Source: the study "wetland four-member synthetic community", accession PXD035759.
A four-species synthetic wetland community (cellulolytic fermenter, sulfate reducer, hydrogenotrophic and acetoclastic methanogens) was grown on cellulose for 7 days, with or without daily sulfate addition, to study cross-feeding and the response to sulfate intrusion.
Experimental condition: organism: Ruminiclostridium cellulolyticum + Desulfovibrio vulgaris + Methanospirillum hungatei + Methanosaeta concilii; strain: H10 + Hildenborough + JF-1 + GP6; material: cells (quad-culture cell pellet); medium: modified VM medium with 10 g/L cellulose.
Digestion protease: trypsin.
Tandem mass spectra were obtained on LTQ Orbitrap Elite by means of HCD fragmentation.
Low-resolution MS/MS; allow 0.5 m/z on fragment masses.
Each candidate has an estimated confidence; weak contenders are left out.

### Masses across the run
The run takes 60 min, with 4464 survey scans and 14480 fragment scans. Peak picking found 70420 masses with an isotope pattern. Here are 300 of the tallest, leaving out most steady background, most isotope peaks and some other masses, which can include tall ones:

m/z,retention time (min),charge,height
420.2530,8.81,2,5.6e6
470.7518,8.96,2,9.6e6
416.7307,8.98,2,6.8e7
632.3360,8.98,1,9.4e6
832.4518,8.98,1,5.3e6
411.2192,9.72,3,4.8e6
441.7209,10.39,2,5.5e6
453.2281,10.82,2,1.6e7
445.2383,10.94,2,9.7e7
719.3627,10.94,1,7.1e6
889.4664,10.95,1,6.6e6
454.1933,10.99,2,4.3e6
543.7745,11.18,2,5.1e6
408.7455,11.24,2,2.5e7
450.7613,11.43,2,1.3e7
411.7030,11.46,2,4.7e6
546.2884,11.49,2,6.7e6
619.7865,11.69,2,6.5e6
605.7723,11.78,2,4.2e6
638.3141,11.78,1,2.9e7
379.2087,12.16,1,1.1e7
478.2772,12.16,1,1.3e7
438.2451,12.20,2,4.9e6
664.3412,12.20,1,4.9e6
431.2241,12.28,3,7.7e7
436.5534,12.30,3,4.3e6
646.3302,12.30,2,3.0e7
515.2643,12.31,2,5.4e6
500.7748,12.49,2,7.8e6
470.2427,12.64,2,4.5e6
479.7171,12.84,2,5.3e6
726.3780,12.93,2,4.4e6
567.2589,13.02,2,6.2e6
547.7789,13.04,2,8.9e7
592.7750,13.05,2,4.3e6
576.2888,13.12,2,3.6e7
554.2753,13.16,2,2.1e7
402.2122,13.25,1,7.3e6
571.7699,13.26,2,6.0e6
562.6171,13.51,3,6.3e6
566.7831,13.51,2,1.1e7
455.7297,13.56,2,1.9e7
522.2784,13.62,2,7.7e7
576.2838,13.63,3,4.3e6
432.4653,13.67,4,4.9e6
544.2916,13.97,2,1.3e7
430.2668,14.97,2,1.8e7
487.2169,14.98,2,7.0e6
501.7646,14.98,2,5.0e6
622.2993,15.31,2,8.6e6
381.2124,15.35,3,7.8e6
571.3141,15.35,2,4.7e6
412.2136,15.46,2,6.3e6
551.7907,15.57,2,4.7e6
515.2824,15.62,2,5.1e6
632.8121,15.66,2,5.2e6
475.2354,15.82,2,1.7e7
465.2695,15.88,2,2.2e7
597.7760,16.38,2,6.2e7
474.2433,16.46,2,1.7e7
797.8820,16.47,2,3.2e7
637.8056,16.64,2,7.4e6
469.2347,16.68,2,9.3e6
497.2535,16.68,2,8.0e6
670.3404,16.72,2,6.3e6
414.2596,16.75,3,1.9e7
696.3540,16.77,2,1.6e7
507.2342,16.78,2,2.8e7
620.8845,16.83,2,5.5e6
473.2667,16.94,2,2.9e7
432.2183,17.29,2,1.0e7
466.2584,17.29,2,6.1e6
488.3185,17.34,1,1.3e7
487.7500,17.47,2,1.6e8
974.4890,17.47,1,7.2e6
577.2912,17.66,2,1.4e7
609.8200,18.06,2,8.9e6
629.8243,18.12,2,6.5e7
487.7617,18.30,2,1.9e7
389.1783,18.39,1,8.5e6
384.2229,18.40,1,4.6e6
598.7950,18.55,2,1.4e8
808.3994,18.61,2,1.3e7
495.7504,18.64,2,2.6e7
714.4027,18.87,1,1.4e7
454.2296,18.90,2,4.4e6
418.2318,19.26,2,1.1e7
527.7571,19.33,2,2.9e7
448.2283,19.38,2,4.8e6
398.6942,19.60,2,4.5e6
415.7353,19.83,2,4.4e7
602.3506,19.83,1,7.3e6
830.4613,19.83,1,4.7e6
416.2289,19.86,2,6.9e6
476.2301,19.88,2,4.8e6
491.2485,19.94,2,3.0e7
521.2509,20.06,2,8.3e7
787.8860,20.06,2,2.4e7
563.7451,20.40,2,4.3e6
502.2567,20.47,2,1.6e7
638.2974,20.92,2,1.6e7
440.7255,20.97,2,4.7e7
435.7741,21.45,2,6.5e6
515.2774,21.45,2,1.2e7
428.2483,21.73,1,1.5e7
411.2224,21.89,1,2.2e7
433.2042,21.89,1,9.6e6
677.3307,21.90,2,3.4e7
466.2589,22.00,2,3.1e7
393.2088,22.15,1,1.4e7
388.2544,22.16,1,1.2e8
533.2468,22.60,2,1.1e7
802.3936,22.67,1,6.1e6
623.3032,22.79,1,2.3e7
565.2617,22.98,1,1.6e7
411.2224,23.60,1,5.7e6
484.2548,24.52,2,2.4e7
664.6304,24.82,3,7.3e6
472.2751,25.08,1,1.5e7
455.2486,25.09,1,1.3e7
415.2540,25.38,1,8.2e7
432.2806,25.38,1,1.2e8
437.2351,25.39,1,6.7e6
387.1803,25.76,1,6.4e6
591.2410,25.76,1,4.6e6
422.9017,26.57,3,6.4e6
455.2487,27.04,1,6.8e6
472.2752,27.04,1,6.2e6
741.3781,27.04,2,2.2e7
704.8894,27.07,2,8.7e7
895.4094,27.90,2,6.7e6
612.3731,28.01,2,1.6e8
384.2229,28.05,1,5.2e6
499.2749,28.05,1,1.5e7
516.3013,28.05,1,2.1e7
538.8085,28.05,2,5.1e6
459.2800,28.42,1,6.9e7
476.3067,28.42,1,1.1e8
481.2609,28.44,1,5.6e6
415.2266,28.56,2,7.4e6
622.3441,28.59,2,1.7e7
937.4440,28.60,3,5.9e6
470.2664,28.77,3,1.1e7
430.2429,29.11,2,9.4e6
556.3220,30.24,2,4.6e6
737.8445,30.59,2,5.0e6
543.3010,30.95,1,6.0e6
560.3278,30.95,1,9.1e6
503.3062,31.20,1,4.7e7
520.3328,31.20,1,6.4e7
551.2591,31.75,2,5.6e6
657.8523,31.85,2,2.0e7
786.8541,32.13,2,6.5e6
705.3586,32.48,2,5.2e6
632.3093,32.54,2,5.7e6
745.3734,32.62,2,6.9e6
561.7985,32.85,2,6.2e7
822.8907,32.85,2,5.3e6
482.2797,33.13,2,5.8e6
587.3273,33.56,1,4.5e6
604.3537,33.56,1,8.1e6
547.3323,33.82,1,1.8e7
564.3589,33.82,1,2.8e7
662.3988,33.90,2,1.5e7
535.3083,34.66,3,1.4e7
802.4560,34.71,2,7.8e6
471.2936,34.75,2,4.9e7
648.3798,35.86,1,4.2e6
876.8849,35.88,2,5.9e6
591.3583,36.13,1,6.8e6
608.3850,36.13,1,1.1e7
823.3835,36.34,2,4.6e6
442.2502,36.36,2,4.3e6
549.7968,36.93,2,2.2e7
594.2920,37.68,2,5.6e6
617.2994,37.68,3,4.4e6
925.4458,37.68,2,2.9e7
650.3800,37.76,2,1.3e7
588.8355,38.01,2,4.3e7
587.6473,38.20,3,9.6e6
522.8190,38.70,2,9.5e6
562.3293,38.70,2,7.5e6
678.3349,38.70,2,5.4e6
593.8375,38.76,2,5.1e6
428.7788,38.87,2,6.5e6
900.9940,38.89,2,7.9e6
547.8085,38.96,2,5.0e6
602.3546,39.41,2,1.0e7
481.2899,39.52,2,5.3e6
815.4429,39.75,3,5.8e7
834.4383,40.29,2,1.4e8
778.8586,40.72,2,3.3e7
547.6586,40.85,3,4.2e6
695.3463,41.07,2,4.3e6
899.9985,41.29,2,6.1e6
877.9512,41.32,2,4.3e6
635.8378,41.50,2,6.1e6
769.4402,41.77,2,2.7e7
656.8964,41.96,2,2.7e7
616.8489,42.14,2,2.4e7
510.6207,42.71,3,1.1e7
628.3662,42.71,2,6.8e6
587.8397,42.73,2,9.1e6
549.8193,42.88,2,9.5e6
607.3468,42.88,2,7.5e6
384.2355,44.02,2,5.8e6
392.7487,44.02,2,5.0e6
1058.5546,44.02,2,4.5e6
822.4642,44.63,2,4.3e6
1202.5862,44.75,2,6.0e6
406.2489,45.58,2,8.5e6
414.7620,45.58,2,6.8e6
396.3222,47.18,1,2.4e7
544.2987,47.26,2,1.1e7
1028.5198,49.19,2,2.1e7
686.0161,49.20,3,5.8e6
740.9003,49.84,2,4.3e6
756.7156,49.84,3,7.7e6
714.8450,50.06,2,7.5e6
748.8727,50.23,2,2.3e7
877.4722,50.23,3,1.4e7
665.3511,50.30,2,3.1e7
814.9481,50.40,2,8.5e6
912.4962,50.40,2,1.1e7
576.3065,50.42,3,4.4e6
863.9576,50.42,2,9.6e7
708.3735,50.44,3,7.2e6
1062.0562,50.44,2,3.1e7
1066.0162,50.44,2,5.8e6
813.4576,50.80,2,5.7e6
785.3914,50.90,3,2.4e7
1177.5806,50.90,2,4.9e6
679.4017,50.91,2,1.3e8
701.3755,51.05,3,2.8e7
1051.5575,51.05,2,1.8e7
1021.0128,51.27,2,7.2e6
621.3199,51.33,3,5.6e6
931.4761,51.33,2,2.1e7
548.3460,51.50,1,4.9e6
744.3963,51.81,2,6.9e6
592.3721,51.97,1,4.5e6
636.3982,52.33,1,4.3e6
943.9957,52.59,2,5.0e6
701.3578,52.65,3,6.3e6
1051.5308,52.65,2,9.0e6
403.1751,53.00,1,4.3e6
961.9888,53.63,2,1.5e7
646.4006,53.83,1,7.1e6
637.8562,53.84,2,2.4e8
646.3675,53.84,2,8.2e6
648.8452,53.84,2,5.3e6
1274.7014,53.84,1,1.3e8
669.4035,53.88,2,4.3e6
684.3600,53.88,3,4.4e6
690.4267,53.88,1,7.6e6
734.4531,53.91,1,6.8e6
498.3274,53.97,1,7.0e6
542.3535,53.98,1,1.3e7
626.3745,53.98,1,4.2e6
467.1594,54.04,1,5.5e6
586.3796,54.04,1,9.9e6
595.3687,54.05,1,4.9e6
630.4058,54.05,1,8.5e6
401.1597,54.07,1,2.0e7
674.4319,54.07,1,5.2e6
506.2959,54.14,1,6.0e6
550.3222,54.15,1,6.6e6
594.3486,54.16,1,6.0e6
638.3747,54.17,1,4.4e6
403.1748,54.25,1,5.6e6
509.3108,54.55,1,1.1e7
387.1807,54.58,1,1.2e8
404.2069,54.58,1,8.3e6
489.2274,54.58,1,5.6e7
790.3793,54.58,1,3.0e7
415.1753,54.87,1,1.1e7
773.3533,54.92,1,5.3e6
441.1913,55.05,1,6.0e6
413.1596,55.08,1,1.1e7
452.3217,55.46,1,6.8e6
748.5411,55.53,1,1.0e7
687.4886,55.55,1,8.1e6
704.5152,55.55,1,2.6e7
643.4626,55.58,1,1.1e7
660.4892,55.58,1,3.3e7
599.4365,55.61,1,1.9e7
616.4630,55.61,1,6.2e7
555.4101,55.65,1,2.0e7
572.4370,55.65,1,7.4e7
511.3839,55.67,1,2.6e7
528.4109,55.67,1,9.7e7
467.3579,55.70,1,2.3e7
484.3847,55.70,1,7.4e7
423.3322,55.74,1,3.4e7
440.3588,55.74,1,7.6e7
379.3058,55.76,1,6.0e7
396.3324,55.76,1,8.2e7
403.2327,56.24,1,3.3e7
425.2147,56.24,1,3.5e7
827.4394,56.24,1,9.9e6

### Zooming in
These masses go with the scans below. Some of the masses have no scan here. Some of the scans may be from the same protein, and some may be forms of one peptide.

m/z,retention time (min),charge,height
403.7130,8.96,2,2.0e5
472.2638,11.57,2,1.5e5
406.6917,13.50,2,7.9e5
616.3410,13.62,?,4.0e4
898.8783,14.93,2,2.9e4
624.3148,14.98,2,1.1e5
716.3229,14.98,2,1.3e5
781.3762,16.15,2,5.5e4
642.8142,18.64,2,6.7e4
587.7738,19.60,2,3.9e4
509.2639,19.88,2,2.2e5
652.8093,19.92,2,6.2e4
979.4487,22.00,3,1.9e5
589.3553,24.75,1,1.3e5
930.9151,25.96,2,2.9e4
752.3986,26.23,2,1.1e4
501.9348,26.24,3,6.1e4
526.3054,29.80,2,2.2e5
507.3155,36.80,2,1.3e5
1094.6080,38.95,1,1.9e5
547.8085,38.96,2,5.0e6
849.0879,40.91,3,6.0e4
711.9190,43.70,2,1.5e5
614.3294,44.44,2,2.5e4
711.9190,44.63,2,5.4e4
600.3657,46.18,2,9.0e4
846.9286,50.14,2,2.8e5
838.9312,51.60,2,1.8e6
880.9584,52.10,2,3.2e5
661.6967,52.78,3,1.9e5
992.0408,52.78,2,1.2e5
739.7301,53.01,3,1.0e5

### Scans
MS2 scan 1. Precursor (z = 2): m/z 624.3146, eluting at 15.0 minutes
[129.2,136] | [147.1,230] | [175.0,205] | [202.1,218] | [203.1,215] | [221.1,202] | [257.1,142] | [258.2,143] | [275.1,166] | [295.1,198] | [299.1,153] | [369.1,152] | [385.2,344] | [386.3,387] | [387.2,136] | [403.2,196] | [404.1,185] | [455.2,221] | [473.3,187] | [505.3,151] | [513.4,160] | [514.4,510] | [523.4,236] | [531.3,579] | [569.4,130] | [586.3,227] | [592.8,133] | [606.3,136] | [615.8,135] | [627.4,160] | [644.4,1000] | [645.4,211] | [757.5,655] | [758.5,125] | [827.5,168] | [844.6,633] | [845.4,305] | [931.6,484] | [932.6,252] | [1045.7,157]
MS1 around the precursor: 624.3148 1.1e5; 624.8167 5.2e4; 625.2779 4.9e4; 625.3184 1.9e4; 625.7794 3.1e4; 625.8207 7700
Assignments: 129.2 -> y1-H2O, 147.1 -> y1, 175.0 -> a2, 203.1 -> b2, 257.1 -> y2-H2O, 258.2 -> y2-NH3, 275.1 -> y2, 299.1 -> b3-H2O, 385.2 -> y3-H2O, 386.3 -> b4-H2O or y3-NH3, 403.2 -> y3, 404.1 -> b4, 473.3 -> b5-H2O, 513.4 -> y4-H2O, 514.4 -> y9-H2O^2+ or y4-NH3, 523.4 -> y9^2+, 531.3 -> y4, 586.3 -> b6-H2O, 627.4 -> y5-NH3, 644.4 -> y5, 645.4 -> y5 13C, 757.5 -> y6, 758.5 -> y6 13C, 827.5 -> b8-H2O or y7-NH3, 844.6 -> y7, 931.6 -> y8, 932.6 -> y8 13C, 1045.7 -> y9
Match: DSNSSLLQQQK (99%)
Protein: Magnesium transporter MgtE intracellular domain-containing protein (Ccel_2046, B8I3P9)

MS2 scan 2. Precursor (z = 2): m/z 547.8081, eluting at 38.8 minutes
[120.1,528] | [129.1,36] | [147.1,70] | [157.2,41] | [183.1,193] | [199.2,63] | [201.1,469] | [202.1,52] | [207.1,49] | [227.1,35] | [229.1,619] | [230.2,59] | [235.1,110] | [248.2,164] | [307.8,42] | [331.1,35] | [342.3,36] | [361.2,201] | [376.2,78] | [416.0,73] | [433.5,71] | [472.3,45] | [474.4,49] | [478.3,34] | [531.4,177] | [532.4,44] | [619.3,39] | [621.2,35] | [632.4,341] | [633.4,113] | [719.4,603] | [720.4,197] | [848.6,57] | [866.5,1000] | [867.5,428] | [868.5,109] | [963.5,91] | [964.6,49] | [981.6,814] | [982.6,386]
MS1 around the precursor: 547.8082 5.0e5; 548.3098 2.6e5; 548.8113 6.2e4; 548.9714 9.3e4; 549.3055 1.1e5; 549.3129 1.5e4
Assignments: 120.1 -> imm(F), 129.1 -> y1-H2O, 147.1 -> y1, 201.1 -> a2, 229.1 -> b2, 248.2 -> y2, 307.8 -> y6-H2O^2+, 361.2 -> y3, 376.2 -> b3, 474.4 -> y4, 531.4 -> y5, 532.4 -> y5 13C, 621.2 -> b6, 632.4 -> y6, 633.4 -> y6 13C, 719.4 -> y7, 720.4 -> y7 13C, 848.6 -> y8-H2O, 866.5 -> y8, 867.5 -> y8 13C, 963.5 -> y9-H2O, 981.6 -> y9, 982.6 -> y9 13C
Match: IDFSTGILTK (99%)
Protein: Thioesterase superfamily protein (Ccel_1701, B8I2Q9)

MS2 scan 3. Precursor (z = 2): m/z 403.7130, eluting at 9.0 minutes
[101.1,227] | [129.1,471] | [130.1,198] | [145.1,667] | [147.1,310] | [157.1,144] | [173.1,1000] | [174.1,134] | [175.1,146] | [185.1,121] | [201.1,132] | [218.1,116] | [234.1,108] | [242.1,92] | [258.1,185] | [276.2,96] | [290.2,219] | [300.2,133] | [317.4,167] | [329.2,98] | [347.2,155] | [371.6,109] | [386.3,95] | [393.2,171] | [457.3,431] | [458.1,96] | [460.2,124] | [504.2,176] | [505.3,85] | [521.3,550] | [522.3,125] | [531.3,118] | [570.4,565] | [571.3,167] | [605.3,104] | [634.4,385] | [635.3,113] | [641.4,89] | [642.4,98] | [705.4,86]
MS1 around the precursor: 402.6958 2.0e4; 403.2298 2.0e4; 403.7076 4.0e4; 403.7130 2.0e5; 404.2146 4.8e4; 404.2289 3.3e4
Assignments: 145.1 -> a2, 157.1 -> y1-H2O, 173.1 -> b2, 175.1 -> y1, 258.1 -> a3, 386.3 -> a4, 393.2 -> y3, 504.2 -> y4-NH3, 521.3 -> y4, 522.3 -> y4 13C, 634.4 -> y5, 635.3 -> y5 13C, 705.4 -> y6
Match: TAIQM[+15.9949]AR (95%)
Protein: GatB/Yqey domain protein (Ccel_2093, B8I405)

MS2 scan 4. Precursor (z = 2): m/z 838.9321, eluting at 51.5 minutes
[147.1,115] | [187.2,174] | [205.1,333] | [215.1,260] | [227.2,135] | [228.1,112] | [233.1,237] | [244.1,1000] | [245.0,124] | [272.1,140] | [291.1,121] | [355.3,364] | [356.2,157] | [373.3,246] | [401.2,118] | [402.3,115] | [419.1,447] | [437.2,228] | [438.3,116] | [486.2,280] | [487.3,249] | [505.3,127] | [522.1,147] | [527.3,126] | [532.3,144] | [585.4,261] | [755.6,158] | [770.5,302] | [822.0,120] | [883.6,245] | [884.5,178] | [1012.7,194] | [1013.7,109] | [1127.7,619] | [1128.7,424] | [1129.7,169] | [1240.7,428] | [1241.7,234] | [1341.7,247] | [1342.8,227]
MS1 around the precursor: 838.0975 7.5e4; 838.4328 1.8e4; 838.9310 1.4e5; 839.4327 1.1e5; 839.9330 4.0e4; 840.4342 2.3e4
Assignments: 147.1 -> y1, 187.2 -> b2-H2O, 205.1 -> b2, 227.2 -> y2-NH3, 244.1 -> y2, 355.3 -> y3-H2O, 373.3 -> y3, 419.1 -> b4-H2O, 437.2 -> b4, 486.2 -> y4, 532.3 -> b5-H2O, 585.4 -> y5, 770.5 -> y7, 883.6 -> y8, 884.5 -> y8 13C, 1012.7 -> y9, 1013.7 -> y9 13C, 1127.7 -> y10, 1128.7 -> y10 13C, 1240.7 -> y11, 1241.7 -> y11 13C, 1341.7 -> y12, 1342.8 -> y12 13C
Match: FGMTLDELNAVLEPK (99%)
Protein: Adenylosuccinate lyase (Ccel_0723, B8I7U5)

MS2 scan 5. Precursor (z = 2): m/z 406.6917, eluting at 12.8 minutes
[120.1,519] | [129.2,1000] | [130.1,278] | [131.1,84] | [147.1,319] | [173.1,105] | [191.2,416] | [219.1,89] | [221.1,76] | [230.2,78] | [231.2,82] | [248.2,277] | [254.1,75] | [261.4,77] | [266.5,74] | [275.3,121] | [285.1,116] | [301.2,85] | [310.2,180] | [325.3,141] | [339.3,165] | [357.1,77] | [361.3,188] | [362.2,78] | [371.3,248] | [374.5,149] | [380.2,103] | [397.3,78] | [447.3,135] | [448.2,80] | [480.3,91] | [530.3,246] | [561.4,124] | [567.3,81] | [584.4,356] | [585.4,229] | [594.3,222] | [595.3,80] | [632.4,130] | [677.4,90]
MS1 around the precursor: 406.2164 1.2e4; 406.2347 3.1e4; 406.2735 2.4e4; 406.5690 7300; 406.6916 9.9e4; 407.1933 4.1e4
Assignments: no assignments
Match: no confident match

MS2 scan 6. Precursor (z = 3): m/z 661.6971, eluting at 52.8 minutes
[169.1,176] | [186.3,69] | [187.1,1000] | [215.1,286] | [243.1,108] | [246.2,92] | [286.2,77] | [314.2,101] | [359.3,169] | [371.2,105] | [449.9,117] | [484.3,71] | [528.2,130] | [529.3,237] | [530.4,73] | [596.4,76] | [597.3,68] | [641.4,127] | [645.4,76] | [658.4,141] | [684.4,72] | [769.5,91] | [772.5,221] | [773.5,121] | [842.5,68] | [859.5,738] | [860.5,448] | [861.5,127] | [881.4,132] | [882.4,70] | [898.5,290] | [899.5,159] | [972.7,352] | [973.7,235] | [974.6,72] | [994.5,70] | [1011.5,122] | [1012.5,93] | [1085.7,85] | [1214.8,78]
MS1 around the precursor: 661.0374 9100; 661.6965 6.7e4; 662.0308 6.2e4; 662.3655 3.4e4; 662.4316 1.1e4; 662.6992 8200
Assignments: 187.1 -> a2, 215.1 -> b2, 246.2 -> y2, 286.2 -> b3, 359.3 -> y3, 449.9 -> b8^2+, 528.2 -> b5, 529.3 -> y5, 530.4 -> y5 13C, 641.4 -> b6, 658.4 -> y6, 769.5 -> b7, 772.5 -> y7, 773.5 -> y7 13C, 842.5 -> y8-NH3, 859.5 -> y8, 860.5 -> y8 13C, 881.4 -> b8-NH3, 882.4 -> b8-NH3 13C, 898.5 -> b8, 899.5 -> b8 13C, 972.7 -> y9, 973.7 -> y9 13C, 994.5 -> b9-NH3, 1011.5 -> b9, 1012.5 -> b9 13C, 1085.7 -> y10, 1214.8 -> y11
Match: DVANQLQELLSNEGILVK (99%)
Protein: Homing endonuclease LAGLIDADG domain-containing protein (Ccel_1461, B8I1Y9)

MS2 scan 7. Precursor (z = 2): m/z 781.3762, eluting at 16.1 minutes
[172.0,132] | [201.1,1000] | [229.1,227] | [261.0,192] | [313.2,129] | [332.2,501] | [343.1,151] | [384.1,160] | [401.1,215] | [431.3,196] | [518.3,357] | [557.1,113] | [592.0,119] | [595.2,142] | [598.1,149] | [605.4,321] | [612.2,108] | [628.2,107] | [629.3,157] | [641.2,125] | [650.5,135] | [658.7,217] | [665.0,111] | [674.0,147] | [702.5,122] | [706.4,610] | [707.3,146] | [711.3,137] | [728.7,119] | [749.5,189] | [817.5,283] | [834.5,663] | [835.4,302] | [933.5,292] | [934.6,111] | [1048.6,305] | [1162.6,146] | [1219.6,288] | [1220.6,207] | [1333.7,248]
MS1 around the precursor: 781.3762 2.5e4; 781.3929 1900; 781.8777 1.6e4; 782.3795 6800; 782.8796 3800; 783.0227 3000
Assignments: 201.1 -> a2, 229.1 -> b2, 261.0 -> y2, 332.2 -> y3, 343.1 -> b3, 431.3 -> y4, 518.3 -> y5, 605.4 -> y6, 612.2 -> b6-NH3, 629.3 -> b6, 706.4 -> y7, 707.3 -> y7 13C, 711.3 -> b7-NH3, 817.5 -> y8-NH3, 834.5 -> y8, 835.4 -> y8 13C, 933.5 -> y9, 934.6 -> y9 13C, 1048.6 -> y10, 1162.6 -> y11, 1219.6 -> y12, 1220.6 -> y12 13C, 1333.7 -> y13
Match: DINGNDVQTSSVANK (99%)
Protein: Peptidase M23 (Ccel_2548, B8I6B1)

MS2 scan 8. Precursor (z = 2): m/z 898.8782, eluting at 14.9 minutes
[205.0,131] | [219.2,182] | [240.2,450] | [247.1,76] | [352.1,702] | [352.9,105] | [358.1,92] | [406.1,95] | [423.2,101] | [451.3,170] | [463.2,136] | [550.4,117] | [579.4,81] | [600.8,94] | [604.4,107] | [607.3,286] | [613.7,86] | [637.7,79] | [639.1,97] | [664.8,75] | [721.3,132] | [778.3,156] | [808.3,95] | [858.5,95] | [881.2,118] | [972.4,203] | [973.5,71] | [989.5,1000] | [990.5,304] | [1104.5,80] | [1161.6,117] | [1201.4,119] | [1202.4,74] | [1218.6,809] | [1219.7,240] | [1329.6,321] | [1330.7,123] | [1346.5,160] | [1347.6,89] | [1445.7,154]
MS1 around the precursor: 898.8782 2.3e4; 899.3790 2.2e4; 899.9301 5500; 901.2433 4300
Assignments: 205.0 -> b2, 352.1 -> b3, 406.1 -> y4, 423.2 -> a4, 451.3 -> b4, 463.2 -> y5, 550.4 -> y6, 579.4 -> b5, 600.8 -> y14-H2O^2+, 607.3 -> y7, 664.8 -> y15-H2O^2+, 721.3 -> y8, 778.3 -> y9, 808.3 -> b8, 972.4 -> y11-NH3, 973.5 -> y11-NH3 13C, 989.5 -> y11, 990.5 -> y11 13C, 1104.5 -> y12, 1161.6 -> y13, 1201.4 -> y14-NH3, 1202.4 -> y14-NH3 13C, 1218.6 -> y14, 1219.7 -> y14 13C, 1329.6 -> y15-NH3, 1330.7 -> y15-NH3 13C, 1346.5 -> y15, 1347.6 -> y15 13C, 1445.7 -> y16
Match: GFM[+15.9949]VQGGDPNGNGSGGSDK (99%)
Protein: Peptidyl-prolyl cis-trans isomerase (Ccel_3079, B8I939)

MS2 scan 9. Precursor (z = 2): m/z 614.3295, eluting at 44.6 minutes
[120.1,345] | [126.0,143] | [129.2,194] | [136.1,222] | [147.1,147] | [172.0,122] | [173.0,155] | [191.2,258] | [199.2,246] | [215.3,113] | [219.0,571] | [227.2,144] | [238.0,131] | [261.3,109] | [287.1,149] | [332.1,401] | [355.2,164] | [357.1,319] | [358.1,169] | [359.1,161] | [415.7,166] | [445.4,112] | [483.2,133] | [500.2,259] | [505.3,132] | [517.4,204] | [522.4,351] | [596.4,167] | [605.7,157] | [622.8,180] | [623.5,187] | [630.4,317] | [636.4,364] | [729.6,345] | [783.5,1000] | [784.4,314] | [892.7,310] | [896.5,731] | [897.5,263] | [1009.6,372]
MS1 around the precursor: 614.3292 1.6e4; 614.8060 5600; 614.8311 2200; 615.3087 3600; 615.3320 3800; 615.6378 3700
Assignments: 136.1 -> imm(Y), 191.2 -> a2, 219.0 -> b2, 332.1 -> b3, 445.4 -> b4, 505.3 -> y4-NH3 or y8^2+, 522.4 -> y4, 605.7 -> precursor-H2O^2+, 636.4 -> y5, 783.5 -> y6, 784.4 -> y6 13C, 896.5 -> y7, 897.5 -> y7 13C, 1009.6 -> y8
Match: FAIIFNPSYR (99%)
Protein: Uncharacterized protein (Ccel_2975, B8I8T7)

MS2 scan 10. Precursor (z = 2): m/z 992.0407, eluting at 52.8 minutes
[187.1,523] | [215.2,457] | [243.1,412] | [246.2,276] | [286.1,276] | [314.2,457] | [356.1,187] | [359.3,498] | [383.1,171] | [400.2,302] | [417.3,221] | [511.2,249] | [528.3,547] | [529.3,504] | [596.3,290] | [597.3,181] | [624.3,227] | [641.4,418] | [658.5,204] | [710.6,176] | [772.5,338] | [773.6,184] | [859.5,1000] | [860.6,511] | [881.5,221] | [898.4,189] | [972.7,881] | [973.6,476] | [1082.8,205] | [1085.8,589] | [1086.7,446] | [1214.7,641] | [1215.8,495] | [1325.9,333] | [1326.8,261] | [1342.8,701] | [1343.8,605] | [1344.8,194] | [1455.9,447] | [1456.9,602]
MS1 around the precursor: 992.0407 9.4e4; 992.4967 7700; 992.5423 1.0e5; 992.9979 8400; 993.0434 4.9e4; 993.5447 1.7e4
The same neutral mass as scan 6, at another charge and at about the same time. Recurring here: scan 6's y2, y3, y6, y7, y8, y9, y10 and y11.
Assignments: 187.1 -> a2, 215.2 -> b2, 246.2 -> y2, 286.1 -> b3, 359.3 -> y3, 383.1 -> b4-NH3, 400.2 -> b4, 511.2 -> b5-NH3, 528.3 -> b5, 624.3 -> b6-NH3, 641.4 -> b6, 658.5 -> y6, 772.5 -> y7, 773.6 -> y7 13C, 859.5 -> y8, 860.6 -> y8 13C, 881.5 -> b8-NH3, 898.4 -> b8, 972.7 -> y9, 973.6 -> y9 13C, 1085.8 -> y10, 1086.7 -> y10 13C, 1214.7 -> y11, 1215.8 -> y11 13C, 1342.8 -> y12, 1343.8 -> y12 13C, 1455.9 -> y13
Match: DVANQLQELLSNEGILVK (99%)
Protein: Homing endonuclease LAGLIDADG domain-containing protein (Ccel_1461, B8I1Y9)

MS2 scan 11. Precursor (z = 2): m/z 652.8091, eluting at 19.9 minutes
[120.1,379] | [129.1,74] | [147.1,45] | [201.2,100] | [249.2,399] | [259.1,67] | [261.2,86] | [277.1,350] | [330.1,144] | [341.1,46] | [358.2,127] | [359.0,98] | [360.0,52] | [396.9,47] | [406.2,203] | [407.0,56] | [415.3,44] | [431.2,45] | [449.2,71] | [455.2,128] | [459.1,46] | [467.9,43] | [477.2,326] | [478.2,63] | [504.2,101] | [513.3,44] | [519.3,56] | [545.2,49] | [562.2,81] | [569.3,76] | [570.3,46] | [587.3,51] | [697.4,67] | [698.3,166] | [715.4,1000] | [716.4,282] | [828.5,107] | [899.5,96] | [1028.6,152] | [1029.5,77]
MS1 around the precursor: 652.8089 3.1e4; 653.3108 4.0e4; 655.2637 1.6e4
Assignments: 129.1 -> y1-H2O, 147.1 -> y1, 249.2 -> a2, 259.1 -> b2-H2O, 261.2 -> y2, 277.1 -> b2, 358.2 -> y3-H2O or y7^2+, 406.2 -> b3, 407.0 -> b3 13C, 449.2 -> a4, 459.1 -> b4-H2O, 477.2 -> b4, 478.2 -> b4 13C, 504.2 -> y5, 562.2 -> a5, 697.4 -> y7-H2O, 698.3 -> y7-NH3, 715.4 -> y7, 716.4 -> y7 13C, 828.5 -> y8, 899.5 -> y9, 1028.6 -> y10, 1029.5 -> y10 13C
Match: FEEAIPNGADNK (99%)
Protein: Transposase IS66 (Ccel_1836, B8I341)

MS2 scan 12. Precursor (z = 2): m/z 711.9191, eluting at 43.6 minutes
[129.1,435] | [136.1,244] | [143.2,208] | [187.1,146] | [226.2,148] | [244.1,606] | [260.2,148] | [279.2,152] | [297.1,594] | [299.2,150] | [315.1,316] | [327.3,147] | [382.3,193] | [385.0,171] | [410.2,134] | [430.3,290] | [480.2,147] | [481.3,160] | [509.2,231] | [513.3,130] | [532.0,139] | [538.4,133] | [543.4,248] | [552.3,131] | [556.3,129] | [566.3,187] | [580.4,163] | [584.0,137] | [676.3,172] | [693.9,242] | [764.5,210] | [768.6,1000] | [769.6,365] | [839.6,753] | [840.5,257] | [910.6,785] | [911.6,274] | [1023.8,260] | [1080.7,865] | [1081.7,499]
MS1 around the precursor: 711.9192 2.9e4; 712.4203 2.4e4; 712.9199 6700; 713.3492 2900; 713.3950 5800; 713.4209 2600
Assignments: 129.1 -> y1-H2O, 187.1 -> b2, 226.2 -> b3-H2O, 244.1 -> b3, 260.2 -> y2, 315.1 -> a4, 382.3 -> b5-H2O, 385.0 -> y7^2+, 430.3 -> y4, 513.3 -> b6, 543.4 -> y5, 556.3 -> a7, 566.3 -> b7-H2O, 768.6 -> y7, 769.6 -> y7 13C, 839.6 -> y8, 840.5 -> y8 13C, 910.6 -> y9, 911.6 -> y9 13C, 1023.8 -> y10, 1080.7 -> y11, 1081.7 -> y11 13C
Match: ADGVGLAAPQIGILK (99%)
Protein: Peptide deformylase (def, B8I254)

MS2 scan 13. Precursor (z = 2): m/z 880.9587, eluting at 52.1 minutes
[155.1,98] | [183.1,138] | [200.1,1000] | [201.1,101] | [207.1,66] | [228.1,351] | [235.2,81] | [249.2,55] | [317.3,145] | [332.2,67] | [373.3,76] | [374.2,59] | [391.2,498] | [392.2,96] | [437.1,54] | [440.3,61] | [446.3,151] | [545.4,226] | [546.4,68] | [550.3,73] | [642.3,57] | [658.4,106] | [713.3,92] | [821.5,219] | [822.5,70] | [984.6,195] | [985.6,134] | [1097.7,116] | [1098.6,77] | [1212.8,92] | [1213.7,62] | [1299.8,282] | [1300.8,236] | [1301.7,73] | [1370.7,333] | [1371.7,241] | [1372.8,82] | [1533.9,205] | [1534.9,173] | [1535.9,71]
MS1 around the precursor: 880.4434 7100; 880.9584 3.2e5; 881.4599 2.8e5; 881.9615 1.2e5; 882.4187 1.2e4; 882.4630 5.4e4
Assignments: 200.1 -> a2, 228.1 -> b2, 317.3 -> y3, 373.3 -> b3-H2O, 391.2 -> b3, 392.2 -> b3 13C, 446.3 -> y4, 545.4 -> y5, 546.4 -> y5 13C, 658.4 -> y6, 821.5 -> y7, 822.5 -> y7 13C, 984.6 -> y8, 985.6 -> y8 13C, 1097.7 -> y9, 1098.6 -> y9 13C, 1212.8 -> y10, 1213.7 -> y10 13C, 1299.8 -> y11, 1300.8 -> y11 13C, 1370.7 -> y12, 1371.7 -> y12 13C, 1533.9 -> y13, 1534.9 -> y13 13C
Match: NLYASDLYYIVEGIK (99%)
Protein: Baseplate protein J-like domain-containing protein (Ccel_1513, B8I239)

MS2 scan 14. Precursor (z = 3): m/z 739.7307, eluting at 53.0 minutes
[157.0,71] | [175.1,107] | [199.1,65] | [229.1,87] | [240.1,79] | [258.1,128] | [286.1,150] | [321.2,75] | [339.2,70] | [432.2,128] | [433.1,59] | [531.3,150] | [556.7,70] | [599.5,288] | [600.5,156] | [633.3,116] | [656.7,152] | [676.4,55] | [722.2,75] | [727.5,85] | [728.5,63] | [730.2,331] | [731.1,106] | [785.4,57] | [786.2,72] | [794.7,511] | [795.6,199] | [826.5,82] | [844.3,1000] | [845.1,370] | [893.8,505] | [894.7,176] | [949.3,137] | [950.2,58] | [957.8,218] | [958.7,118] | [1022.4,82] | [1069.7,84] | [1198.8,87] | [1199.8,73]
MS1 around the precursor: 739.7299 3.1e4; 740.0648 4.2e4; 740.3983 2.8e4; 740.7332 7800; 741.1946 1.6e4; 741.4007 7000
Assignments: 175.1 -> b2 or y1, 286.1 -> b3-H2O, 432.2 -> b4, 531.3 -> b5, 599.5 -> y5, 656.7 -> y11^2+, 727.5 -> y6, 730.2 -> y12^2+, 785.4 -> y13-H2O^2+, 794.7 -> y13^2+, 826.5 -> y7, 844.3 -> y14^2+, 893.8 -> y15^2+, 957.8 -> y16^2+, 1022.4 -> y17^2+ or b18^2+, 1069.7 -> y9, 1198.8 -> y10, 1199.8 -> y10 13C
Match: SSEQVVEFIENEVKPILTR (99%)
Protein: Adenylosuccinate lyase (Ccel_0723, B8I7U5)

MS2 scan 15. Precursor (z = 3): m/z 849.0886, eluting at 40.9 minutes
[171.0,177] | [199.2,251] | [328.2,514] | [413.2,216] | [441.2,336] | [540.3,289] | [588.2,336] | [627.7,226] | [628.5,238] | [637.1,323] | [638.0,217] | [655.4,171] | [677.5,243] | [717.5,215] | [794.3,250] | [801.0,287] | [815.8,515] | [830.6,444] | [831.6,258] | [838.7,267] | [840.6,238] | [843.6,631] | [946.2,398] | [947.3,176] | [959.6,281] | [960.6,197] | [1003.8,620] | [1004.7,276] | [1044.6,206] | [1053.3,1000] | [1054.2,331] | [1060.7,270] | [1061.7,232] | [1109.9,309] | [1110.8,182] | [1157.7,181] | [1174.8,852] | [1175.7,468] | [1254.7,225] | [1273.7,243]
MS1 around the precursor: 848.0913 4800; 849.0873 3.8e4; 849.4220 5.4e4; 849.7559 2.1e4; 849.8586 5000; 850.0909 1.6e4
Assignments: 171.0 -> a2, 199.2 -> b2, 328.2 -> b3, 413.2 -> a4, 441.2 -> b4, 540.3 -> b5, 588.2 -> y5 or y10^2+, 637.1 -> b12^2+, 655.4 -> b6, 677.5 -> b13-H2O^2+, 717.5 -> y6, 794.3 -> b15^2+, 801.0 -> y14-H2O^2+, 815.8 -> y22^3+, 830.6 -> y7, 831.6 -> y7 13C, 838.7 -> y15^2+, 946.2 -> y17^2+, 959.6 -> y8, 960.6 -> y8 13C, 1003.8 -> y18^2+, 1053.3 -> y19^2+, 1060.7 -> y9, 1109.9 -> y20^2+, 1157.7 -> y10-NH3, 1174.8 -> y10, 1175.7 -> y10 13C, 1273.7 -> y11
Match: TPEIVDSQGDETVNTEIEELKAK (99%)
Protein: Protein GrpE (grpE, B8I306)

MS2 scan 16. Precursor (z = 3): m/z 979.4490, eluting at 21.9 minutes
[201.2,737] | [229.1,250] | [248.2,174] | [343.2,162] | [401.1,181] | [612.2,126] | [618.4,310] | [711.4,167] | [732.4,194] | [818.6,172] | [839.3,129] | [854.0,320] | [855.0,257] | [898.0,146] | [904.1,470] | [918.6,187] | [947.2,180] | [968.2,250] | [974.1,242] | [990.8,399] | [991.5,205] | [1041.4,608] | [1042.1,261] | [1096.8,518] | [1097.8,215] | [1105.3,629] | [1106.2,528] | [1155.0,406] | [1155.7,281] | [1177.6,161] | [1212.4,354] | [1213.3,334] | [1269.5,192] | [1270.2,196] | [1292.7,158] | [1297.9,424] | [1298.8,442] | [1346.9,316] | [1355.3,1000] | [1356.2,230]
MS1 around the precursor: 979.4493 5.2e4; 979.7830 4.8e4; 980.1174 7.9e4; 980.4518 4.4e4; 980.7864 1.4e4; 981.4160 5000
Assignments: 201.2 -> a2, 229.1 -> b2, 248.2 -> y2, 343.2 -> b3, 612.2 -> b6-NH3, 618.4 -> y6, 711.4 -> b7-NH3, 732.4 -> y7, 818.6 -> y16^2+, 839.3 -> b8-NH3, 854.0 -> y17^2+, 918.6 -> y9, 947.2 -> y19^2+, 990.8 -> y20^2+, 1041.4 -> y21^2+, 1105.3 -> y22^2+, 1155.0 -> y23^2+, 1177.6 -> y12, 1212.4 -> y24^2+, 1269.5 -> y25^2+, 1292.7 -> y13, 1297.9 -> y26^2+
Match: DINGNDVQTSSVANKTDSGDSVNPASDTK (99%)
Protein: Peptidase M23 (Ccel_2548, B8I6B1)

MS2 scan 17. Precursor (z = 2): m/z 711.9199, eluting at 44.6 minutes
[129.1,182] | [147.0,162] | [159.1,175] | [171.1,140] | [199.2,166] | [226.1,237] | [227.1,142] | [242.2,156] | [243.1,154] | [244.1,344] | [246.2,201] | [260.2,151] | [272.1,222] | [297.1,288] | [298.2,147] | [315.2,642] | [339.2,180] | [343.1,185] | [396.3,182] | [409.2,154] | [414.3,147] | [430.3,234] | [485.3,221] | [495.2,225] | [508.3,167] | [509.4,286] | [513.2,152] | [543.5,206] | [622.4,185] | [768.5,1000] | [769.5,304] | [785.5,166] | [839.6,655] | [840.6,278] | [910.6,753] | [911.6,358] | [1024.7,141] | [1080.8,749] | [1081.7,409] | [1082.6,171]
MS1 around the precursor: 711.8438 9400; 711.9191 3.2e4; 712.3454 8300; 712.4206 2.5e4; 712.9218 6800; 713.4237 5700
Same precursor as scan 12. The peaks in common include scan 12's b6, y2, y4, y5, y7, y8, y9 and y11.
Assignments: 129.1 -> y1-H2O, 147.0 -> y1, 159.1 -> a2, 226.1 -> b3-H2O, 242.2 -> y2-H2O, 244.1 -> b3, 260.2 -> y2, 315.2 -> a4, 343.1 -> b4, 430.3 -> y4, 485.3 -> a6, 495.2 -> b6-H2O, 513.2 -> b6, 543.5 -> y5, 768.5 -> y7, 769.5 -> y7 13C, 839.6 -> y8, 840.6 -> y8 13C, 910.6 -> y9, 911.6 -> y9 13C, 1080.8 -> y11, 1081.7 -> y11 13C
Match: ADGVGLAAPQIGILK (99%)
Protein: Peptide deformylase (def, B8I254)

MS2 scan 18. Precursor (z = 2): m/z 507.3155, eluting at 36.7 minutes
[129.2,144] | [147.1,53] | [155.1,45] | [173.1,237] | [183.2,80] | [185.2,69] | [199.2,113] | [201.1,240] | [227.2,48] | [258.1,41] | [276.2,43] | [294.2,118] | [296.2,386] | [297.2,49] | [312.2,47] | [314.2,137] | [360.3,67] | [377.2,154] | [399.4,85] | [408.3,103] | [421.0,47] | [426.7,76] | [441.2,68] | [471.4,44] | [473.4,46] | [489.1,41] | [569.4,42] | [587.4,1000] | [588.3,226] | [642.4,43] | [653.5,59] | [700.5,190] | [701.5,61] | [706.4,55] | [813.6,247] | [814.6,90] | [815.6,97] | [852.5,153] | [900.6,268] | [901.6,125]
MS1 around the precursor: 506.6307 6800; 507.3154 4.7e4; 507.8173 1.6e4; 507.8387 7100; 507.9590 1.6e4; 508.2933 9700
Assignments: 129.2 -> y1-H2O, 147.1 -> y1, 173.1 -> a2, 183.2 -> b2-H2O, 201.1 -> b2, 258.1 -> y2-H2O, 276.2 -> y2, 294.2 -> y5^2+, 296.2 -> b3-H2O, 314.2 -> b3, 360.3 -> y3-NH3, 377.2 -> y3, 399.4 -> a4, 473.4 -> y4-NH3, 569.4 -> y5-H2O, 587.4 -> y5, 588.3 -> y5 13C, 700.5 -> y6, 701.5 -> y6 13C, 813.6 -> y7, 814.6 -> y7 13C, 900.6 -> y8, 901.6 -> y8 13C
Match: LSLIPITEK (99%)
Protein: Thiamine diphosphokinase (Ccel_1538, B8I264)

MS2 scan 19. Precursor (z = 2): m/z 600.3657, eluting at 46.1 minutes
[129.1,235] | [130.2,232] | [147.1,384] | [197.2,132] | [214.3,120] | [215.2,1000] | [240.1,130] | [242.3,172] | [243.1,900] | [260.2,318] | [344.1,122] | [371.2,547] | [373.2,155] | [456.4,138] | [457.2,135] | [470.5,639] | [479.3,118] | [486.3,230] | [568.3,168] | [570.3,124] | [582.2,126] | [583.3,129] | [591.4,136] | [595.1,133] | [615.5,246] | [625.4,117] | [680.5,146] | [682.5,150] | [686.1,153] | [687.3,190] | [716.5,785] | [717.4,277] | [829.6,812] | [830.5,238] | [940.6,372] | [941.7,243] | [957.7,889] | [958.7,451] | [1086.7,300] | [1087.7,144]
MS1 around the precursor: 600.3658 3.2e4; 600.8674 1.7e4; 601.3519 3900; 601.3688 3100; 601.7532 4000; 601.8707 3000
Assignments: 129.1 -> y1-H2O, 147.1 -> y1, 215.2 -> a2, 242.3 -> y2-H2O, 243.1 -> b2, 260.2 -> y2, 371.2 -> b3, 373.2 -> y3, 456.4 -> a4, 479.3 -> y8^2+, 486.3 -> y4, 568.3 -> b5-NH3, 591.4 -> precursor-H2O^2+, 615.5 -> y5, 716.5 -> y6, 717.4 -> y6 13C, 829.6 -> y7, 830.5 -> y7 13C, 940.6 -> b8, 941.7 -> b8 13C, 957.7 -> y8, 958.7 -> y8 13C, 1086.7 -> y9, 1087.7 -> y9 13C
Match: IEQLTELLIK (99%)
Protein: Transposase IS66 (Ccel_1836, B8I341)

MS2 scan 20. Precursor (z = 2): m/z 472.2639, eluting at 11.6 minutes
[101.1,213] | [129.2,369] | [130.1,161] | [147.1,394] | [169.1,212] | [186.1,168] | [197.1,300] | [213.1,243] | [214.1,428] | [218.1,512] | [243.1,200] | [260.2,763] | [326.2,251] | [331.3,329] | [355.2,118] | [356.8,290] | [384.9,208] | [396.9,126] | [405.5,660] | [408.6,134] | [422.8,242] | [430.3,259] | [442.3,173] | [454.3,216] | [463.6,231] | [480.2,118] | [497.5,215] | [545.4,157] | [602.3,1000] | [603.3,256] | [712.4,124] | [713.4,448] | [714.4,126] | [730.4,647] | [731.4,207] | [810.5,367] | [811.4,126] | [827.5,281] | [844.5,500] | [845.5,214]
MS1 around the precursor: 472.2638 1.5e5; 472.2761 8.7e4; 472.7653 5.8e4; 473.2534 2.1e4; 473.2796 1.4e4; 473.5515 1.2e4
Assignments: 129.2 -> y1-H2O, 147.1 -> y1, 186.1 -> a2, 197.1 -> b2-NH3, 214.1 -> b2, 218.1 -> y2, 331.3 -> y3, 356.8 -> y7-H2O^2+, 422.8 -> y8^2+, 430.3 -> y4, 463.6 -> precursor-H2O^2+, 545.4 -> y5, 602.3 -> y6, 603.3 -> y6 13C, 712.4 -> y7-H2O, 730.4 -> y7, 731.4 -> y7 13C, 827.5 -> y8-NH3, 844.5 -> y8, 845.5 -> y8 13C
Match: VNQGDVIAK (99%)
Protein: Peptidase M23 (Ccel_2548, B8I6B1)

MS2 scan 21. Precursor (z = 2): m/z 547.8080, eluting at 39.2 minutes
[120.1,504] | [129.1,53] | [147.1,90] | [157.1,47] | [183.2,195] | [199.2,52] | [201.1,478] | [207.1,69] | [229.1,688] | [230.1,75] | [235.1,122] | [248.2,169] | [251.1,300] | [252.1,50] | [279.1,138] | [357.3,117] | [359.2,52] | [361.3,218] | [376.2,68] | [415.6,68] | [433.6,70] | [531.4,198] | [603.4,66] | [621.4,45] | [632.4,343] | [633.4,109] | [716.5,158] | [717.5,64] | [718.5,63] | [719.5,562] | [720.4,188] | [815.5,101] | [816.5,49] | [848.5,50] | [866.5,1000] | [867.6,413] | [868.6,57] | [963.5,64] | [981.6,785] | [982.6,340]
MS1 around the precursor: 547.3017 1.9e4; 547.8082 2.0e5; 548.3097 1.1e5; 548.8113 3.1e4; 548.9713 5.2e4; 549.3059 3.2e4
Same precursor as scan 2 and at about the same time. Shared peaks include scan 2's y1, y2, y3, y5, y6, y7, y8 and y9.
Assignments: 120.1 -> imm(F), 129.1 -> y1-H2O, 147.1 -> y1, 201.1 -> a2, 229.1 -> b2, 248.2 -> y2, 359.2 -> b3-NH3, 361.3 -> y3, 376.2 -> b3, 531.4 -> y5, 603.4 -> b6-H2O, 621.4 -> b6, 632.4 -> y6, 633.4 -> y6 13C, 716.5 -> b7-H2O, 717.5 -> b7-H2O 13C, 719.5 -> y7, 720.4 -> y7 13C, 848.5 -> y8-H2O, 866.5 -> y8, 867.6 -> y8 13C, 963.5 -> y9-H2O, 981.6 -> y9, 982.6 -> y9 13C
Match: IDFSTGILTK (99%)
Protein: Thioesterase superfamily protein (Ccel_1701, B8I2Q9)

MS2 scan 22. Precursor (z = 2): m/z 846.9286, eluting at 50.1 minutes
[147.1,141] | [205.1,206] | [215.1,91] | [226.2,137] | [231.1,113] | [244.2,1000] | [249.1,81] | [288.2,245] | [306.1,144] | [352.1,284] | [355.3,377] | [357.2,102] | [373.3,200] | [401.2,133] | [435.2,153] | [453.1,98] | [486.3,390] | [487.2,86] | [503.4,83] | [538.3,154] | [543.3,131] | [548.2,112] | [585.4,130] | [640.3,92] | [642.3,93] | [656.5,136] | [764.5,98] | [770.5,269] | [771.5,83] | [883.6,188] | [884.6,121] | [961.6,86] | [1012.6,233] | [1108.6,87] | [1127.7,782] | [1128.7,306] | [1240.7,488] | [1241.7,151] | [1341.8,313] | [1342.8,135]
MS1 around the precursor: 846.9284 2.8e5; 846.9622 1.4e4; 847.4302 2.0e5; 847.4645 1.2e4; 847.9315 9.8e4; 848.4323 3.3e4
Against scan 4, this peptide measures about 15.99 Da heavier. Recurring here: scan 4's y4, y5, y7, y8, y9, y10, y11 and y12. Shifted by that mass: that scan's b4 to 453.1.
Assignments: 147.1 -> y1, 205.1 -> b2, 226.2 -> y2-H2O, 244.2 -> y2, 352.1 -> b3, 355.3 -> y3-H2O, 373.3 -> y3, 435.2 -> b4-H2O, 453.1 -> b4, 486.3 -> y4, 487.2 -> y4 13C, 538.3 -> a5, 548.2 -> b5-H2O, 585.4 -> y5, 656.5 -> y6, 764.5 -> y14-H2O^2+, 770.5 -> y7, 771.5 -> y7 13C, 883.6 -> y8, 884.6 -> y8 13C, 1012.6 -> y9, 1108.6 -> b10, 1127.7 -> y10, 1128.7 -> y10 13C, 1240.7 -> y11, 1241.7 -> y11 13C, 1341.8 -> y12, 1342.8 -> y12 13C
Match: FGM[+15.9949]TLDELNAVLEPK (99%)
Protein: Adenylosuccinate lyase (Ccel_0723, B8I7U5)

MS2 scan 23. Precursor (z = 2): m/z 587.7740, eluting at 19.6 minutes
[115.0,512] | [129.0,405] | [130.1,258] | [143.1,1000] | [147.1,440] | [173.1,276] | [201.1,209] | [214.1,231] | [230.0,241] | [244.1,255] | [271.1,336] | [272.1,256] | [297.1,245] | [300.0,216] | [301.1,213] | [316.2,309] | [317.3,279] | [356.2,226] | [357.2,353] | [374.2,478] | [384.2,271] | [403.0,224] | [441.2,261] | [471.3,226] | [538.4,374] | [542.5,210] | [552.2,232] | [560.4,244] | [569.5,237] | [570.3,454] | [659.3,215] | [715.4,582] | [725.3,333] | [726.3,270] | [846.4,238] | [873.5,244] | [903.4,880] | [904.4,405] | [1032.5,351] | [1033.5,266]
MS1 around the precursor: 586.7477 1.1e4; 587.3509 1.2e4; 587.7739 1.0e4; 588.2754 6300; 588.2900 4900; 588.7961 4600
Assignments: 115.0 -> a2, 143.1 -> b2, 147.1 -> y1, 244.1 -> a3, 272.1 -> b3, 357.2 -> y3, 471.3 -> y4, 552.2 -> y10^2+, 715.4 -> y6, 846.4 -> y7, 903.4 -> y8, 904.4 -> y8 13C, 1032.5 -> y9, 1033.5 -> y9 13C
Match: AAEGMEDNPLK (99%)
Protein: Protein GrpE (grpE, B8I306)

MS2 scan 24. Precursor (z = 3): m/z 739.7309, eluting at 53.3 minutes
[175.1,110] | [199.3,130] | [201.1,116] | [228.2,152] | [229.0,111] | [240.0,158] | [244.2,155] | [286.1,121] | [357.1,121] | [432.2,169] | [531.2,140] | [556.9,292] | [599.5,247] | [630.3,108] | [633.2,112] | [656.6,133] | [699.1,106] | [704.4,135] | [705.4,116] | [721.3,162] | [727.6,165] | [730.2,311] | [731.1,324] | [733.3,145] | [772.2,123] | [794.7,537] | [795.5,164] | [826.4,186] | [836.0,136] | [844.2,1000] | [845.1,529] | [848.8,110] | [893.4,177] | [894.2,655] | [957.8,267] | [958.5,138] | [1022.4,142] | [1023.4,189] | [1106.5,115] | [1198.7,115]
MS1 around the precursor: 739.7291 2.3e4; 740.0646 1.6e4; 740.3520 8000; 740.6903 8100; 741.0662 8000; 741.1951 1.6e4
Same precursor as scan 14 and at about the same time. Recurring here: that scan's y7, y10, y11^2+, y12^2+, y13^2+, y14^2+, y15^2+ and y16^2+.
Assignments: 175.1 -> y1 or b2, 286.1 -> b3-H2O, 432.2 -> b4, 531.2 -> b5, 599.5 -> y5, 630.3 -> b6, 656.6 -> y11^2+, 727.6 -> y6, 730.2 -> y12^2+, 794.7 -> y13^2+, 826.4 -> y7, 844.2 -> y14^2+, 893.4 -> y15^2+, 957.8 -> y16^2+, 1022.4 -> y17^2+ or b18^2+, 1198.7 -> y10
Match: SSEQVVEFIENEVKPILTR (99%)
Protein: Adenylosuccinate lyase (Ccel_0723, B8I7U5)

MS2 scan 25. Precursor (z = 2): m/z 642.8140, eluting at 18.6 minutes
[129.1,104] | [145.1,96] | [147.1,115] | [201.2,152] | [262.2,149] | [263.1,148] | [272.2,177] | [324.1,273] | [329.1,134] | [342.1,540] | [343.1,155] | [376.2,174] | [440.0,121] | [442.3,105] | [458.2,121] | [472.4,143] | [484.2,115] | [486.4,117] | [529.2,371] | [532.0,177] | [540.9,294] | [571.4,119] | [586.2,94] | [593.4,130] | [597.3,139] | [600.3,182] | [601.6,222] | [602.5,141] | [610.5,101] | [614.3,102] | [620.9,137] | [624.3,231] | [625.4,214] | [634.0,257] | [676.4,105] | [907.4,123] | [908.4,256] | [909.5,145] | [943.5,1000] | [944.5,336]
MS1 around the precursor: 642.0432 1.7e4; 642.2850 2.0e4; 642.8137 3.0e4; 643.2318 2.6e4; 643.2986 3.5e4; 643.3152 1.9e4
Assignments: 129.1 -> y1-H2O, 147.1 -> y1, 262.2 -> y2, 324.1 -> b3-H2O, 342.1 -> b3, 540.9 -> y10^2+, 614.3 -> y11^2+, 634.0 -> precursor-H2O^2+, 943.5 -> y9, 944.5 -> y9 13C
Match: GFHPAGVEEVDK (90%)
Protein: 4Fe-4S ferredoxin iron-sulfur binding domain protein (Ccel_0553, B8I6P3)

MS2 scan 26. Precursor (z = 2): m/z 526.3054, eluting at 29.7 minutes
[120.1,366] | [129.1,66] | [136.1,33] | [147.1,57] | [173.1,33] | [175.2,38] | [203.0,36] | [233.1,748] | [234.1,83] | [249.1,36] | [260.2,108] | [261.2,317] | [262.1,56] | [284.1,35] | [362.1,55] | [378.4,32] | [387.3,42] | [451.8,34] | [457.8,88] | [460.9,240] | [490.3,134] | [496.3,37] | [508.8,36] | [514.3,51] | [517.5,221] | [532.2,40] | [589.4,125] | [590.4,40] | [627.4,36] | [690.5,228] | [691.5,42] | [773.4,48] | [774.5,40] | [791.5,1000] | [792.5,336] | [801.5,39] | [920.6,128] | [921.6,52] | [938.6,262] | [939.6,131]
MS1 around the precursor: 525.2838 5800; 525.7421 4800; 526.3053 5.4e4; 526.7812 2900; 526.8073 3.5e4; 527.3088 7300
Assignments: 120.1 -> imm(F), 129.1 -> y1-H2O, 147.1 -> y1, 233.1 -> a2, 260.2 -> y2, 261.2 -> b2, 362.1 -> b3, 387.3 -> y7-H2O^2+, 460.9 -> y8-H2O^2+, 490.3 -> y4, 517.5 -> precursor-H2O^2+, 589.4 -> y5, 590.4 -> y5 13C, 690.5 -> y6, 691.5 -> y6 13C, 773.4 -> y7-H2O, 791.5 -> y7, 920.6 -> y8-H2O, 938.6 -> y8, 939.6 -> y8 13C
Match: IFTTVTELK (99%)
Protein: Uncharacterized protein (Ccel_2975, B8I8T7)

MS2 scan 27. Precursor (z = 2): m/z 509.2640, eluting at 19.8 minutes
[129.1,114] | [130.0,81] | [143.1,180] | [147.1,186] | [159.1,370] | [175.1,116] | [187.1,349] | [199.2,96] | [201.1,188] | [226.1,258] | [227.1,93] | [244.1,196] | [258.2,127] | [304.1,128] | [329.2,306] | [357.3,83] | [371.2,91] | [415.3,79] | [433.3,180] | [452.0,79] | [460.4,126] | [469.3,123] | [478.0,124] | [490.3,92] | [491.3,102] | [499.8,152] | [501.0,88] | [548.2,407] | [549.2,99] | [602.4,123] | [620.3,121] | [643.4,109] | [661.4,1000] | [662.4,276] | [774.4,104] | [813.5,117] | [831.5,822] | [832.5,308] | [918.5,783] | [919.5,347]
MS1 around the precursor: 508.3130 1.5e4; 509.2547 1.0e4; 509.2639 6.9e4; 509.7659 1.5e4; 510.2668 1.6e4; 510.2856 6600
Assignments: 159.1 -> a2, 175.1 -> y1, 187.1 -> b2, 226.1 -> b3-H2O, 244.1 -> b3, 304.1 -> y2, 357.3 -> b4, 415.3 -> y3-H2O, 433.3 -> y3, 548.2 -> y4, 549.2 -> y4 13C, 643.4 -> y5-H2O, 661.4 -> y5, 662.4 -> y5 13C, 774.4 -> y6, 831.5 -> y7, 832.5 -> y7 13C, 918.5 -> y8, 919.5 -> y8 13C
Match: VSGILDEER (99%)
Protein: Formate acetyltransferase (Ccel_2582, B8I6R8)

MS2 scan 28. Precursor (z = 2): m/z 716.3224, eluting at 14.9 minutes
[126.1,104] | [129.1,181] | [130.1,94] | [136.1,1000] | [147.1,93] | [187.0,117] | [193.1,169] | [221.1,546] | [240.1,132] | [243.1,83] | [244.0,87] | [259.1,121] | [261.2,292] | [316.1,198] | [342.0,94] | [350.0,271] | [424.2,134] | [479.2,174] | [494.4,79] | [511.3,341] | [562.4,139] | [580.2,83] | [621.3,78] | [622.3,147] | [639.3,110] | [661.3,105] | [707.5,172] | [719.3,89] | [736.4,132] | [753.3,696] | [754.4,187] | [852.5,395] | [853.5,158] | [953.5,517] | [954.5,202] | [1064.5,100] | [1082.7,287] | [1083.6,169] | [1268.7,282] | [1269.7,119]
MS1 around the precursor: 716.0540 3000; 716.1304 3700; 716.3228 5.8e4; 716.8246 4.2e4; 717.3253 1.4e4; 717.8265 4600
Assignments: 129.1 -> y1-H2O, 147.1 -> y1, 193.1 -> a2, 221.1 -> b2, 243.1 -> y2-H2O, 261.2 -> y2, 424.2 -> y3, 479.2 -> b4, 494.4 -> y4-NH3, 511.3 -> y4, 562.4 -> b5-H2O, 580.2 -> b5, 621.3 -> y5-H2O, 622.3 -> y5-NH3, 639.3 -> y5, 661.3 -> b6-H2O, 707.5 -> precursor-H2O^2+, 736.4 -> y6-NH3, 753.3 -> y6, 754.4 -> y6 13C, 852.5 -> y7, 853.5 -> y7 13C, 953.5 -> y8, 954.5 -> y8 13C, 1064.5 -> y9-H2O, 1082.7 -> y9, 1083.6 -> y9 13C, 1268.7 -> y11, 1269.7 -> y11 13C
Match: YGEETVNQSYNK (99%)
Protein: Transcriptional regulator, MerR family (Ccel_1781, B8I2Y9)

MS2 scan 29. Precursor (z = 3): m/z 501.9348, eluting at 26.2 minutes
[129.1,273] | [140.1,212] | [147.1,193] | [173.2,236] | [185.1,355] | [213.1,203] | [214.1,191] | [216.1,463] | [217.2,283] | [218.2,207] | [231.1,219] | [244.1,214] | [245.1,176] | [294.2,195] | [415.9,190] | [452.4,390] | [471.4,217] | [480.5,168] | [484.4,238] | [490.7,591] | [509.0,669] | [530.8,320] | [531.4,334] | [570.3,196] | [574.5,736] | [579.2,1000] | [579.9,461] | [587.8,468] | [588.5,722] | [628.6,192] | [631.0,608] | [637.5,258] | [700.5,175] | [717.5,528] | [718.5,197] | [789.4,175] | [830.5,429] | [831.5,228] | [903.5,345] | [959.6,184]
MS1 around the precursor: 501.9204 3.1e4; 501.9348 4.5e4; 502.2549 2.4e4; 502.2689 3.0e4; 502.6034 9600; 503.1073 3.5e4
Relative to scan 15, this peptide measures about 1041.46 Da lighter. The peaks in common include scan 15's y6, y7 and y8.
Assignments: 129.1 -> y1-H2O, 147.1 -> y1, 213.1 -> b2-H2O, 231.1 -> b2, 415.9 -> y7^2+, 471.4 -> y8-H2O^2+, 480.5 -> y8^2+, 530.8 -> y9^2+, 579.9 -> b10^2+, 587.8 -> y10^2+, 588.5 -> y5, 628.6 -> y11-H2O^2+, 637.5 -> y11^2+, 717.5 -> y6, 718.5 -> y6 13C, 830.5 -> y7, 831.5 -> y7 13C, 959.6 -> y8
Match: ETVNTEIEELKAK (99%)
Protein: Protein GrpE (grpE, B8I306)

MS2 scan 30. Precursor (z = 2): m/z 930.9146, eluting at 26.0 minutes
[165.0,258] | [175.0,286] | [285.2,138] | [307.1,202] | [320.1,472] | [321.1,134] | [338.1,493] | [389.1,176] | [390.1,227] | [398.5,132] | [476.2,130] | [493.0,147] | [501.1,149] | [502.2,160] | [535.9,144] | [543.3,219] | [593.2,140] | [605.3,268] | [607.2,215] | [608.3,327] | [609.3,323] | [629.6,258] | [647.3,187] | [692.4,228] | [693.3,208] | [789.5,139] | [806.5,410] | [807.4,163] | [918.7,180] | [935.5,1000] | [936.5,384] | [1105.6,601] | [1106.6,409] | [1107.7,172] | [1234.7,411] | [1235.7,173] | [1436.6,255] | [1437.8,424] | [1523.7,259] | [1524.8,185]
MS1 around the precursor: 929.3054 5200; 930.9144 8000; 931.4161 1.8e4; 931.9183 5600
Assignments: no assignments
Match: no reliable match

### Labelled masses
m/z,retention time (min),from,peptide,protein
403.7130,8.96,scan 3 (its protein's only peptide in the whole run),TAIQM[+15.9949]AR,GatB/Yqey domain protein (B8I405) (rests on one peptide)
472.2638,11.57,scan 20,VNQGDVIAK,Peptidase M23 (B8I6B1)
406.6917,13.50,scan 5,not assigned,-
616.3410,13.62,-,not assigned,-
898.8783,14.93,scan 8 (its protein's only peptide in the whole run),GFM[+15.9949]VQGGDPNGNGSGGSDK,Peptidyl-prolyl cis-trans isomerase (B8I939) (rests on one peptide)
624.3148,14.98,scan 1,DSNSSLLQQQK,Magnesium transporter MgtE intracellular domain-containing protein (B8I3P9)
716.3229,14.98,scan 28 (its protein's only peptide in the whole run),YGEETVNQSYNK,"Transcriptional regulator, MerR family (B8I2Y9) (rests on one peptide)"
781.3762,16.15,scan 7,DINGNDVQTSSVANK,Peptidase M23 (B8I6B1)
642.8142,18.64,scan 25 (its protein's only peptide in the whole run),GFHPAGVEEVDK,4Fe-4S ferredoxin iron-sulfur binding domain protein (B8I6P3) (rests on one peptide)
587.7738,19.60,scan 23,AAEGMEDNPLK,grpE
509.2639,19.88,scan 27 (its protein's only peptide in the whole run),VSGILDEER,Formate acetyltransferase (B8I6R8) (rests on one peptide)
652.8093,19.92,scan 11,FEEAIPNGADNK,Transposase IS66 (B8I341)
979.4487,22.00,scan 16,DINGNDVQTSSVANKTDSGDSVNPASDTK,Peptidase M23 (B8I6B1)
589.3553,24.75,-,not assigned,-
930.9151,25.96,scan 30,not assigned,-
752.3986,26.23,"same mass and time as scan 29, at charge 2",ETVNTEIEELKAK,grpE
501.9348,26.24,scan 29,ETVNTEIEELKAK,grpE
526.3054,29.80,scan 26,IFTTVTELK,Uncharacterized protein (B8I8T7)
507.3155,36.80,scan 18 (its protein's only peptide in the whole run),LSLIPITEK,Thiamine diphosphokinase (B8I264) (rests on one peptide)
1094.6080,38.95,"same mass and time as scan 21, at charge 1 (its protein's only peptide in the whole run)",IDFSTGILTK,Thioesterase superfamily protein (B8I2Q9) (rests on one peptide)
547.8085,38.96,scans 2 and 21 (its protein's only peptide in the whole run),IDFSTGILTK,Thioesterase superfamily protein (B8I2Q9) (rests on one peptide)
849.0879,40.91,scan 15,TPEIVDSQGDETVNTEIEELKAK,grpE
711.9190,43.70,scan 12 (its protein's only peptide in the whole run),ADGVGLAAPQIGILK,def (rests on one peptide)
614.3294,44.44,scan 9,FAIIFNPSYR,Uncharacterized protein (B8I8T7)
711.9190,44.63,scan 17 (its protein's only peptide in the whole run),ADGVGLAAPQIGILK,def (rests on one peptide)
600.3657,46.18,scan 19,IEQLTELLIK,Transposase IS66 (B8I341)
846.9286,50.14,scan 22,FGM[+15.9949]TLDELNAVLEPK,Adenylosuccinate lyase (B8I7U5)
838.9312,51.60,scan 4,FGMTLDELNAVLEPK,Adenylosuccinate lyase (B8I7U5)
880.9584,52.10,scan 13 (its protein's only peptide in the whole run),NLYASDLYYIVEGIK,Baseplate protein J-like domain-containing protein (B8I239) (rests on one peptide)
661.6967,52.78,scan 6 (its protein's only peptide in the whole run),DVANQLQELLSNEGILVK,Homing endonuclease LAGLIDADG domain-containing protein (B8I1Y9) (rests on one peptide)
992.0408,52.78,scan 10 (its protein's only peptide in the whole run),DVANQLQELLSNEGILVK,Homing endonuclease LAGLIDADG domain-containing protein (B8I1Y9) (rests on one peptide)
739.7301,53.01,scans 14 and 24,SSEQVVEFIENEVKPILTR,Adenylosuccinate lyase (B8I7U5)

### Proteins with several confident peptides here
- Scans 4, 14, 22 and 24: 2 peptides of Adenylosuccinate lyase (Ccel_0723, B8I7U5). These scans cover residues 425-439 and 445-463 of its 475 residues.
- Scans 7, 16 and 20: 3 peptides of Peptidase M23 (Ccel_2548, B8I6B1). These scans cover residues 94-122 and 241-249 of its 285 residues.
- Scans 9 and 26: 2 peptides of Uncharacterized protein (Ccel_2975, B8I8T7). These scans cover residues 209-227 of its 270 residues.
- Scans 11 and 19: 2 peptides of Transposase IS66 (Ccel_1836, B8I341). These scans cover residues 31-40 and 340-351 of its 529 residues.
- Scans 15, 23 and 29: 3 peptides of Protein GrpE (grpE, B8I306). These scans cover residues 30-52 and 113-123 of its 197 residues.